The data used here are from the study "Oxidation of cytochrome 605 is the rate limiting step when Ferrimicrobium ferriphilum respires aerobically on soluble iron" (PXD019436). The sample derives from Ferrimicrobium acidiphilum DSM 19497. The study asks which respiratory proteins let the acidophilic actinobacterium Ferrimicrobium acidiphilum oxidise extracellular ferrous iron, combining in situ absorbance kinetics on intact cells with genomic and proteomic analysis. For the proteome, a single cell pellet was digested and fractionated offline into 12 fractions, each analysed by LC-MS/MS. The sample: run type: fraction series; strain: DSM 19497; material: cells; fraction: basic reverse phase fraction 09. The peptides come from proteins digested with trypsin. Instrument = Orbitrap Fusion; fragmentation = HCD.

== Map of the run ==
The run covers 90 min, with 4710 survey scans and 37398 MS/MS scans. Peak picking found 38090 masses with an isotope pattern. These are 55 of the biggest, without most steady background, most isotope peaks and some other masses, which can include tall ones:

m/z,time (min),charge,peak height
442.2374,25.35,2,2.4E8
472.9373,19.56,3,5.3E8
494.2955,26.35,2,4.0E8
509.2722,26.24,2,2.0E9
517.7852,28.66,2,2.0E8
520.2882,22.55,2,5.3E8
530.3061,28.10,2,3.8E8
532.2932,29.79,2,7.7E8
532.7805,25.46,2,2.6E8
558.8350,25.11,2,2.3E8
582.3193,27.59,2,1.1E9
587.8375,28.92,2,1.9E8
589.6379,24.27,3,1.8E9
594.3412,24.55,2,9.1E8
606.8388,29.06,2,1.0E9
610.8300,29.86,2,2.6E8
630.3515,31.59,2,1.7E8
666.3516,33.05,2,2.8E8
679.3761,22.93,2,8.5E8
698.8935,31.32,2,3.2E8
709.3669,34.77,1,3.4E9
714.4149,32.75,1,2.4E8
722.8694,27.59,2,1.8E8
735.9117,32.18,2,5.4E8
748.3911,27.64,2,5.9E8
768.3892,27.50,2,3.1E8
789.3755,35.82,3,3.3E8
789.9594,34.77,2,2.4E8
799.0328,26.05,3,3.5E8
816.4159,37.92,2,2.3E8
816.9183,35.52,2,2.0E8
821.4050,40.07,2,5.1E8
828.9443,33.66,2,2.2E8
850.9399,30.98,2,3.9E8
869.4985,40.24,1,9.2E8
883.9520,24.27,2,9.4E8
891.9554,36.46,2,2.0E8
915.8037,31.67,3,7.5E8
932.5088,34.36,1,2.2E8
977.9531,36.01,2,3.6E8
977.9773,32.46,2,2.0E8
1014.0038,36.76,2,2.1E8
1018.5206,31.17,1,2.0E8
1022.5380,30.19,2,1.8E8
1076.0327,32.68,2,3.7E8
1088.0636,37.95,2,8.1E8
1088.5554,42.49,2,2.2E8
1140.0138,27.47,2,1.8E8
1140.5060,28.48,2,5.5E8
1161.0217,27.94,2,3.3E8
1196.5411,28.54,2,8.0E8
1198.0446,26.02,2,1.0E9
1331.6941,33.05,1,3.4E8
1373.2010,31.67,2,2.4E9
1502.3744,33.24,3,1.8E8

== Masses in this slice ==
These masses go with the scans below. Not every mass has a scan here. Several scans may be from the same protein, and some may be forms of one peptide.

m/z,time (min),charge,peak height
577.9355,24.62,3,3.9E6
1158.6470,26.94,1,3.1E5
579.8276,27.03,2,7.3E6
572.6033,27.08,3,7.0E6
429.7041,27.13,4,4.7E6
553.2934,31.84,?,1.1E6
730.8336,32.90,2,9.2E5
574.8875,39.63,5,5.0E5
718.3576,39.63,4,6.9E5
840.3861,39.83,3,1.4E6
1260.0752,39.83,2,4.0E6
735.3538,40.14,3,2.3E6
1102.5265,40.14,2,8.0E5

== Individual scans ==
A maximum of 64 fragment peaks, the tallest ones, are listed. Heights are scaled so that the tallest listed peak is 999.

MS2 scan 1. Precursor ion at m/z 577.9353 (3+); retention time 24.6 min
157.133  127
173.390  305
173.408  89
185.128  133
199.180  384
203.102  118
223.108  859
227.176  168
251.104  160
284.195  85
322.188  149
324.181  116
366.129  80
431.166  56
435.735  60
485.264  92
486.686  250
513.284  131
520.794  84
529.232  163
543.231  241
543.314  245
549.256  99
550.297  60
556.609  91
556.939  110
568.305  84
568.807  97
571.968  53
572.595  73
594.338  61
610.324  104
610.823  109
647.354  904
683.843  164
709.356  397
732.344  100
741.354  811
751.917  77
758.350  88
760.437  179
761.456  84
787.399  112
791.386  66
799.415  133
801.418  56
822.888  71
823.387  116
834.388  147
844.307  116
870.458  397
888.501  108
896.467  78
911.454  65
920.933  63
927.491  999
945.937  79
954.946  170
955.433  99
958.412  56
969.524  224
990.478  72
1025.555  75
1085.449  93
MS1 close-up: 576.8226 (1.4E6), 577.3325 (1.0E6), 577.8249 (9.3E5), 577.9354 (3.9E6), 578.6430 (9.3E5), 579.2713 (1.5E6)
Identified fragments: y2 = 322.188, y4 = 550.297, y5 = 647.354, y5++ = 324.181, y6 = 760.437, y7 = 888.501, y8 = 1025.555, y8++ = 513.284, y10++ = 610.324, y11++ = 683.843, y12++ = 741.354, y13++ = 822.888, b2 = 251.104, b3 = 366.129, b7 = 844.307, b8++ = 486.686, b9 = 1085.449, b9++ = 543.231, y12-CH4SO++ = 709.356, y12-H2O++ = 732.344, a2 = 223.108, y10++ iso1 = 610.823, y13++ iso1 = 823.387
Putative peptide: SYDM[Oxidation]GHHQLPVEFR (0.99)
From: Acyl-homoserine lactone acylase QuiP (quiP, A0A0D8FX35)

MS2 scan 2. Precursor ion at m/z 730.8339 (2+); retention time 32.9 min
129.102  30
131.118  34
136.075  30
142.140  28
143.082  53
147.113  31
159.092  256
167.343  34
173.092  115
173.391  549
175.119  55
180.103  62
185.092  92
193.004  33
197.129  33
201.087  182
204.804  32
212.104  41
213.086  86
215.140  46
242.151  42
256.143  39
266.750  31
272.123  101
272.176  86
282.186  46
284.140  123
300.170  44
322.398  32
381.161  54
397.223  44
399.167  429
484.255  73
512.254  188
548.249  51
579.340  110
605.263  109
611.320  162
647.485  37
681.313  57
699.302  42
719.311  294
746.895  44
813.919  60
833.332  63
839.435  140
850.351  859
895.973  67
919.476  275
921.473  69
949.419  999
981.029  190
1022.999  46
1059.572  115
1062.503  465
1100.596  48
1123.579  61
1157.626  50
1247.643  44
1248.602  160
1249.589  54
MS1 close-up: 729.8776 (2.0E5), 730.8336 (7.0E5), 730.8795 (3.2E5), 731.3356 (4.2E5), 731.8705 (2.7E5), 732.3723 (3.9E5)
Identified fragments: y1 = 175.119, y5 = 548.249, y6 = 605.263, y7 = 719.311, y8 = 850.351, y9 = 949.419, y10 = 1062.503, y11 = 1248.602, b2 = 213.086, b3 = 399.167, b4 = 512.254, b5 = 611.320, y8-NH3 = 833.332, b3-H2O = 381.161, a2 = 185.092, a4 = 484.255, internal-PW-CO = 256.143, internal-WL-CO = 272.176, internal-PW = 284.140, internal-WL = 300.170, internal-PWL = 397.223, imm. W = 159.092
Putative peptide: DPWLVMNGNSGDR (0.99)
From: Acyl-homoserine lactone acylase QuiP (quiP, A0A0D8FX35)

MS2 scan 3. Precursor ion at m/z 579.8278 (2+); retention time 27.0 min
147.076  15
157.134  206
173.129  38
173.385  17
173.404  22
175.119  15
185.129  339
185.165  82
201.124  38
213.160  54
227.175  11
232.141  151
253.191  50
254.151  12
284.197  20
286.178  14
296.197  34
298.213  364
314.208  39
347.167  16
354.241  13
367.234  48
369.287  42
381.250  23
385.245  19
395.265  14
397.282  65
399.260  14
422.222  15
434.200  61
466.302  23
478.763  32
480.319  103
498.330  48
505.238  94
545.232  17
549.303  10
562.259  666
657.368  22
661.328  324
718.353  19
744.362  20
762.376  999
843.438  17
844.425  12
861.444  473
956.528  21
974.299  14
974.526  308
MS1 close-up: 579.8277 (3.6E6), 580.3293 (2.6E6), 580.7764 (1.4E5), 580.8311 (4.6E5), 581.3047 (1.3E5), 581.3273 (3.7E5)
Identified fragments: y1 = 175.119, y2 = 232.141, y3 = 347.167, y4 = 434.200, y5 = 505.238, y6 = 562.259, y7 = 661.328, y8 = 762.376, y9 = 861.444, y10 = 974.526, b2 = 185.129, b3 = 298.213, b4 = 397.282, b5 = 498.330, y6-NH3 = 545.232, y8-H2O = 744.362, y9-H2O = 843.438, y9-NH3 = 844.425, y9-H2O++ = 422.222, y10-H2O++ = 478.763, b5-H2O = 480.319, a2 = 157.134, a4 = 369.287, internal-VT-CO = 173.129, internal-LV-CO = 185.165, internal-VT = 201.124, internal-LV = 213.160, internal-IL = 227.175, internal-LVT-H2O = 296.197, internal-LVT = 314.208
Putative peptide: AILVTVGASDGR (0.99)
From: Aspartyl/glutamyl-tRNA(Asn/Gln) amidotransferase subunit B (gatB, A0A0D8FYL8)

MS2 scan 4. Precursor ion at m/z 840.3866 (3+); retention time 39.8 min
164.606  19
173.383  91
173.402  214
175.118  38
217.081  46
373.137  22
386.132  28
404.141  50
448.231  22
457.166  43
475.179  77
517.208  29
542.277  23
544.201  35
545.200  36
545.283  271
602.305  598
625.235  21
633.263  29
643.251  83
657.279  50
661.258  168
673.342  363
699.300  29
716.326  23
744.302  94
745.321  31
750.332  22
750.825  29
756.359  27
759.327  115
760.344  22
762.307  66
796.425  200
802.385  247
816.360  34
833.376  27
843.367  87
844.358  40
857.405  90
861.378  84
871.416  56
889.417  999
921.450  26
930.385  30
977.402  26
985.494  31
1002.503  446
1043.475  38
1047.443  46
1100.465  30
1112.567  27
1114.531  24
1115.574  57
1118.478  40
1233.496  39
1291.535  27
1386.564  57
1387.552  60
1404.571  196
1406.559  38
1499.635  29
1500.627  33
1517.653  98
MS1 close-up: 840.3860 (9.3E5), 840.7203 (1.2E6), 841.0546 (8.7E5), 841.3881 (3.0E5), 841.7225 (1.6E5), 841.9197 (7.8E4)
Identified fragments: y1 = 175.118, y3 = 448.231, y4 = 545.283, y5 = 602.305, y6 = 673.342, y7 = 802.385, y8 = 889.417, y9 = 1002.503, b5 = 404.141, b6 = 475.179, b7 = 661.258, b8 = 762.307, b9 = 861.378, b11 = 1047.443, b12 = 1118.478, b13 = 1233.496, b15 = 1404.571, b16 = 1517.653, b5-H2O = 386.132, b6-H2O = 457.166, b7-H2O = 643.251, b8-H2O = 744.302, b9-H2O = 843.367, b12-H2O = 1100.465, b15-H2O = 1386.564, b15-NH3 = 1387.552, b16-H2O = 1499.635, b16-NH3 = 1500.627, a7 = 633.263, a9 = 833.376, internal-SE = 217.081, internal-DAAD = 373.137
Putative peptide: GSSGDAWTVDAADGNLLSEAGPSWR (0.99)
From: Acyl-homoserine lactone acylase QuiP (quiP, A0A0D8FX35)

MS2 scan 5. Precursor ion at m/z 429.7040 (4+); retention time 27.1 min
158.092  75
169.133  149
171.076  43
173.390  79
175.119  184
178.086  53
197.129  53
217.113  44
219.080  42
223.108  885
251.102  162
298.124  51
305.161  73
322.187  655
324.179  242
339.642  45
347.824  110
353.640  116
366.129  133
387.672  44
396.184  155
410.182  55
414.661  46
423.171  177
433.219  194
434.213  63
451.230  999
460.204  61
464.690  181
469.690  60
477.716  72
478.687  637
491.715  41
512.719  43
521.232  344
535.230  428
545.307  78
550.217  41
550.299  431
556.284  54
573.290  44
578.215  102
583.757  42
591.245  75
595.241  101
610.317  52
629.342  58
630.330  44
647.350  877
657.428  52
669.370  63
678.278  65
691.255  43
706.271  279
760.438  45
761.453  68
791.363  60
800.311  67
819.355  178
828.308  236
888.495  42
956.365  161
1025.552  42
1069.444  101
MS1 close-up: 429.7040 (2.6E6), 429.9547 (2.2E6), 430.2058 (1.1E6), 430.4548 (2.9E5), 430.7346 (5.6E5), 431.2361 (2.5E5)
Relative to scan 1, this peptide measures about 16.00 Da lighter. The peaks in common include scan 1's y2, y4, y5, y5++, y6, y7, y8 and y10++. Moved by the same mass, divided by the ion's charge: that scan's b7 to 828.308, b8++ to 478.687, b9 to 1069.444, b9++ to 535.230.
Identified fragments: y1 = 175.119, y2 = 322.187, y3 = 451.230, y4 = 550.299, y5 = 647.350, y5++ = 324.179, y6 = 760.438, y7 = 888.495, y8 = 1025.552, y10++ = 610.317, b2 = 251.102, b3 = 366.129, b6 = 691.255, b7 = 828.308, b7++ = 414.661, b8 = 956.365, b8++ = 478.687, b9 = 1069.444, b9++ = 535.230, b10++ = 583.757, y1-NH3 = 158.092, y2-NH3 = 305.161, y3-H2O = 433.219, y3-H2O++ = 217.113, y5-H2O = 629.342, y5-NH3 = 630.330, y9-NH3++ = 573.290, a2 = 223.108, a7 = 800.311, internal-PV-CO = 169.133, internal-PV = 197.129, internal-GHHQ = 460.204
Putative peptide: SYDMGHHQLPVEFR (0.99)
From: Acyl-homoserine lactone acylase QuiP (quiP, A0A0D8FX35)

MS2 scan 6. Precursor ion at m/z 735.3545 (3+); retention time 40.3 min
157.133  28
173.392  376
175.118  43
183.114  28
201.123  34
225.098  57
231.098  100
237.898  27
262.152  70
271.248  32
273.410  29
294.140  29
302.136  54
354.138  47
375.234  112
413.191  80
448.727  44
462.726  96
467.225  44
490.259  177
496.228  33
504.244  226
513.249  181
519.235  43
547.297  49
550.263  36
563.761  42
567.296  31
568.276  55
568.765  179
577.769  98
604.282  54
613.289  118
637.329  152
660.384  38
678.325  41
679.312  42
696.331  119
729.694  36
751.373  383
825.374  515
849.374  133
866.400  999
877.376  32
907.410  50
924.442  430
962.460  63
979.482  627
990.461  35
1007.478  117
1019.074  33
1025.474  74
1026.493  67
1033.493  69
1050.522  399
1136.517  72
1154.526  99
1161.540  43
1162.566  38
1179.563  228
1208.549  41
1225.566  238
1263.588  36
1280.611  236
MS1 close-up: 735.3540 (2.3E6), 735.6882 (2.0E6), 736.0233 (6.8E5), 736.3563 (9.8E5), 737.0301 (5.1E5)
Identified fragments: y1 = 175.118, y2 = 262.152, y3 = 375.234, y4 = 490.259, y5 = 637.329, y6 = 751.373, y7 = 866.400, y8 = 979.482, y9 = 1050.522, y10 = 1179.563, y11 = 1280.611, b2 = 225.098, b3 = 354.138, b4 = 467.225, b5 = 568.276, b6 = 696.331, b7 = 825.374, b7++ = 413.191, b8 = 924.442, b8++ = 462.726, b9++ = 513.249, b10 = 1154.526, b10++ = 577.769, b11 = 1225.566, b11++ = 613.289, y7-NH3 = 849.374, y8-NH3 = 962.460, y9-NH3 = 1033.493, y10-H2O = 1161.540, y11-NH3 = 1263.588, b5-H2O = 550.263, b6-H2O = 678.325, b6-NH3 = 679.312, b8-NH3 = 907.410, b9-H2O = 1007.478, b9-H2O++ = 504.244, b10-H2O = 1136.517, b10-H2O++ = 568.765, b11-NH3 = 1208.549, b11-H2O++ = 604.282, internal-VT-H2O = 183.114, internal-VT = 201.123, internal-TE = 231.098, internal-TEA = 302.136
Putative peptide: SHQ[Deamidated]LTQEVTEALDNFDLSR (0.98)
From: Isoleucine--tRNA ligase (ileS, A0A0D8FWJ5)

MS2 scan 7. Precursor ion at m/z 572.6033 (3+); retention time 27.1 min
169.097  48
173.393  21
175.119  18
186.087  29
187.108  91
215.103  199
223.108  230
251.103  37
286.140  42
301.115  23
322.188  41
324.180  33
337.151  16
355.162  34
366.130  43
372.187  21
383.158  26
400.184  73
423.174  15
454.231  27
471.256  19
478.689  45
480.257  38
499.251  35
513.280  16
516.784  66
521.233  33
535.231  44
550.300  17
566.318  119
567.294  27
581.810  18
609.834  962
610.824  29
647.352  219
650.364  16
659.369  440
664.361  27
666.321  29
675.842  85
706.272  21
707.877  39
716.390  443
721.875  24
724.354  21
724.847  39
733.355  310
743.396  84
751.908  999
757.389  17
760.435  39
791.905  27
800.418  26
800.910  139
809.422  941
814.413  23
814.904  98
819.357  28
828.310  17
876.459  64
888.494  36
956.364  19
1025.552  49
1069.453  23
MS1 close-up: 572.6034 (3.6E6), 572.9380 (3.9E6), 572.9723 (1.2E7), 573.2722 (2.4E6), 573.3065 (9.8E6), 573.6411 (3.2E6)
Same neutral mass as scan 5, in a different charge state and at about the same time. The peaks in common include that scan's y1, y2, y4, y5, y5++, y6, y7 and y8.
Identified fragments: y1 = 175.119, y2 = 322.188, y4 = 550.300, y5 = 647.352, y5++ = 324.180, y6 = 760.435, y7 = 888.494, y8 = 1025.552, y8++ = 513.280, y9++ = 581.810, y11++ = 675.842, y12++ = 733.355, b2 = 251.103, b3 = 366.130, b7 = 828.310, b8 = 956.364, b8++ = 478.689, b9 = 1069.453, b9++ = 535.231, y12-H2O++ = 724.354, y12-NH3++ = 724.847, a2 = 223.108
Putative peptide: SYDMGHHQLPVEFR (0.99)
From: Acyl-homoserine lactone acylase QuiP (quiP, A0A0D8FX35)
Probably co-isolated: VDANVSVRPIGETGFR (3+, m/z 572.97): b2 = 215.103, b3 = 286.140, b4 = 400.184, y4 = 480.257, b5 = 499.251, y6 = 666.321, y8 = 876.459

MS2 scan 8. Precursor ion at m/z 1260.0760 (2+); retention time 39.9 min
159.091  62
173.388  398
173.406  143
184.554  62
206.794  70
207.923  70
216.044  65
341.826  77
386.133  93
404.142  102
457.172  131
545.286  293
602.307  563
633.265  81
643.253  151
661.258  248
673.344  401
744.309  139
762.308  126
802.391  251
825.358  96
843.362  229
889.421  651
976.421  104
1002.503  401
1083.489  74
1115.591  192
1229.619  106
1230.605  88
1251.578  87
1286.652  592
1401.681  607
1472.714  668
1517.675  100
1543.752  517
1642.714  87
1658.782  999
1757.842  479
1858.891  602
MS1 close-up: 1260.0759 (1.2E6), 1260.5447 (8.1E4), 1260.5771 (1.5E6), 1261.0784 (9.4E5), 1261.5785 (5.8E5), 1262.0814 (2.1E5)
The same neutral mass as scan 4, at another charge and at about the same time. Shared peaks include that scan's b7, b8, y4, y5, y6, y7, y8 and y9.
Identified fragments: y4 = 545.286, y5 = 602.307, y6 = 673.344, y7 = 802.391, y8 = 889.421, y9 = 1002.503, y10 = 1115.591, y11 = 1229.619, y12 = 1286.652, y13 = 1401.681, y14 = 1472.714, y15 = 1543.752, y16 = 1658.782, y17 = 1757.842, y18 = 1858.891, b5 = 404.142, b7 = 661.258, b8 = 762.308, b5-H2O = 386.133, b6-H2O = 457.172, b7-H2O = 643.253, b9-H2O = 843.362, a7 = 633.265, prec-NH3++ = 1251.578, imm. W = 159.091
Putative peptide: GSSGDAWTVDAADGNLLSEAGPSWR (0.99)
From: Acyl-homoserine lactone acylase QuiP (quiP, A0A0D8FX35)

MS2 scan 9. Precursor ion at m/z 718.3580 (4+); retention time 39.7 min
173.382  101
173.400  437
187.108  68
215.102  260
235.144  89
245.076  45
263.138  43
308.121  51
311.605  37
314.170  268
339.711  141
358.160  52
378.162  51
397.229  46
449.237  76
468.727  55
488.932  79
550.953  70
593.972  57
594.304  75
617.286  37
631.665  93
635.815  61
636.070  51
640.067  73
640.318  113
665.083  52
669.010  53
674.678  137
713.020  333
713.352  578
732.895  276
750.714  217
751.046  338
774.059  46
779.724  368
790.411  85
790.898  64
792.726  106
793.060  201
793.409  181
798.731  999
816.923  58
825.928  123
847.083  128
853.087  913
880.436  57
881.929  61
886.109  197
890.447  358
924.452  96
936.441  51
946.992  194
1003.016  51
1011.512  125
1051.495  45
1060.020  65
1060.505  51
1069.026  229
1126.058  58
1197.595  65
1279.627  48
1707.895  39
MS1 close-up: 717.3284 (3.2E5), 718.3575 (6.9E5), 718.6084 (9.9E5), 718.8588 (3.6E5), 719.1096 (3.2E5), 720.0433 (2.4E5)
Identified fragments: y5++ = 339.711, y6++ = 397.229, y12++ = 732.895, y12+++ = 488.932, y13++ = 790.411, y14++ = 825.928, y14+++ = 550.953, y15++ = 890.447, y15+++ = 593.972, y16++ = 946.992, y16+++ = 631.665, y17++ = 1011.512, y17+++ = 674.678, y18++ = 1069.026, y18+++ = 713.020, y19+++ = 750.714, y20+++ = 779.724, y21++ = 1197.595, y21+++ = 798.731, y22+++ = 853.087, y22++++ = 640.067, y23+++ = 886.109, y24+++ = 924.452, b2 = 215.102, b3 = 314.170, y14-H2O++ = 816.923, y15-NH3++ = 881.929, y18-H2O++ = 1060.020, y18-NH3++ = 1060.505, a2 = 187.108, internal-VY-CO = 235.144, internal-DE = 245.076, internal-VY = 263.138, internal-LDE = 358.160, y15+++ iso1 = 594.304, y22++++ iso1 = 640.318, y18+++ iso1 = 713.352, y19+++ iso1 = 751.046
Putative peptide: VDVYGSLDEIEADFGVRPDDLHRPR (0.99)
From: Isoleucine--tRNA ligase (ileS, A0A0D8FWJ5)

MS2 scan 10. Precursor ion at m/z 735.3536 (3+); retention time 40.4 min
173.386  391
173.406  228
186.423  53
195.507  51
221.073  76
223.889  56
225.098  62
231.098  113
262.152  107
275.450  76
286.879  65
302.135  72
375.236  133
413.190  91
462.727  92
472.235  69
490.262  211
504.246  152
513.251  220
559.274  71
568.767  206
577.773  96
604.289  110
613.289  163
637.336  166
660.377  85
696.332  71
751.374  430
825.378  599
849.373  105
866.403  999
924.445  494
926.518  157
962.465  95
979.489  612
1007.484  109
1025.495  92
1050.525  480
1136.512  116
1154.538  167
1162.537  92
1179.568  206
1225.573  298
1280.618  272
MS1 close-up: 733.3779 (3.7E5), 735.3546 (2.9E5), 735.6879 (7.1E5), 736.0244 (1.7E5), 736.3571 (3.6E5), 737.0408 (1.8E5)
Identified fragments: y2 = 262.152, y3 = 375.236, y4 = 490.262, y5 = 637.336, y6 = 751.374, y7 = 866.403, y8 = 979.489, y9 = 1050.525, y10 = 1179.568, y11 = 1280.618, b2 = 225.098, b6 = 696.332, b7 = 825.378, b7++ = 413.190, b8 = 924.445, b8++ = 462.727, b9 = 1025.495, b9++ = 513.251, b10 = 1154.538, b10++ = 577.773, b11 = 1225.573, b11++ = 613.289, y7-NH3 = 849.373, y8-NH3 = 962.465, y10-NH3 = 1162.537, b9-H2O = 1007.484, b9-H2O++ = 504.246, b10-H2O++ = 568.767, b11-H2O++ = 604.289, internal-TE = 231.098, internal-TEA = 302.135
Putative peptide: SHQ[Deamidated]LTQEVTEALDNFDLSR (0.50); else SHQLTQ[Deamidated]EVTEALDNFDLSR (0.45)
From: Isoleucine--tRNA ligase (ileS, A0A0D8FWJ5)

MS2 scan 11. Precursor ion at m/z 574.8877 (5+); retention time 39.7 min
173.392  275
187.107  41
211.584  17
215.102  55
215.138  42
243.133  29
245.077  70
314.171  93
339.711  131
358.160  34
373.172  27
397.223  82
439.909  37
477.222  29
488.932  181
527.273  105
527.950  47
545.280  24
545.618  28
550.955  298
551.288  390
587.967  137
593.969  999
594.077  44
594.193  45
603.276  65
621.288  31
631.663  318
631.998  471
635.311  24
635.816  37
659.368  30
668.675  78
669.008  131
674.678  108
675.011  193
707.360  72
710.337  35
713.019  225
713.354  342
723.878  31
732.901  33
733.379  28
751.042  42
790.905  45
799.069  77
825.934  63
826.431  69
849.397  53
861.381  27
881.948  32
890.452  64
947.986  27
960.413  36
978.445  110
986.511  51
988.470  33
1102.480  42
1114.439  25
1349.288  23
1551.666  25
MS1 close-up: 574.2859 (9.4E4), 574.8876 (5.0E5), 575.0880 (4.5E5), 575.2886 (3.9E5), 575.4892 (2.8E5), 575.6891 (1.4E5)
The same neutral mass as scan 9, at another charge and at about the same time. Recurring here: that scan's y12+++, y14++, y14+++, y15++, y15+++, y16+++, y17+++ and y18+++.
Identified fragments: y5++ = 339.711, y6++ = 397.223, y11++ = 659.368, y11+++ = 439.909, y12++ = 732.901, y12+++ = 488.932, y13+++ = 527.273, y14++ = 825.934, y14+++ = 550.955, y15++ = 890.452, y15+++ = 593.969, y16+++ = 631.663, y17+++ = 674.678, y18+++ = 713.019, b2 = 215.102, b3 = 314.171, b6 = 621.288, b8 = 849.397, b9 = 978.445, y12-H2O++ = 723.878, y15-NH3++ = 881.948, b6-H2O = 603.276, a2 = 187.107, internal-EI-CO = 215.138, internal-EI = 243.133, internal-DE = 245.077, internal-LDE = 358.160, internal-GSLD = 373.172, y14+++ iso1 = 551.288, y16+++ iso1 = 631.998, y17+++ iso1 = 675.011, y18+++ iso1 = 713.354, y14++ iso1 = 826.431
Putative peptide: VDVYGSLDEIEADFGVRPDDLHRPR (0.99)
From: Isoleucine--tRNA ligase (ileS, A0A0D8FWJ5)

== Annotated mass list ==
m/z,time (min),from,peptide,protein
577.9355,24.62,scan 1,SYDM[Oxidation]GHHQLPVEFR,quiP
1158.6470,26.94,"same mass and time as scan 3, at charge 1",AILVTVGASDGR,gatB
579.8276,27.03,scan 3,AILVTVGASDGR,gatB
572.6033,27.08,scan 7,SYDMGHHQLPVEFR,quiP
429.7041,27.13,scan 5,SYDMGHHQLPVEFR,quiP
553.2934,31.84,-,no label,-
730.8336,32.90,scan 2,DPWLVMNGNSGDR,quiP
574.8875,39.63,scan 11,VDVYGSLDEIEADFGVRPDDLHRPR,ileS
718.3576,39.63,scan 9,VDVYGSLDEIEADFGVRPDDLHRPR,ileS
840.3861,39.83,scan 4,GSSGDAWTVDAADGNLLSEAGPSWR,quiP
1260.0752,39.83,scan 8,GSSGDAWTVDAADGNLLSEAGPSWR,quiP
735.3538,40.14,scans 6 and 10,SHQ[Deamidated]LTQEVTEALDNFDLSR,ileS
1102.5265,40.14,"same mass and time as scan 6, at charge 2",SHQ[Deamidated]LTQEVTEALDNFDLSR,ileS

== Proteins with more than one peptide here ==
- Scans 1, 2, 4, 5, 7 and 8: 3 peptides of Acyl-homoserine lactone acylase QuiP (quiP, A0A0D8FX35). These scans cover residues 165-178, 486-498 and 739-763 of its 821 residues.
- Scans 6, 9, 10 and 11: 2 peptides of Isoleucine--tRNA ligase (ileS, A0A0D8FWJ5). These scans cover residues 498-522 and 715-733 of its 1070 residues.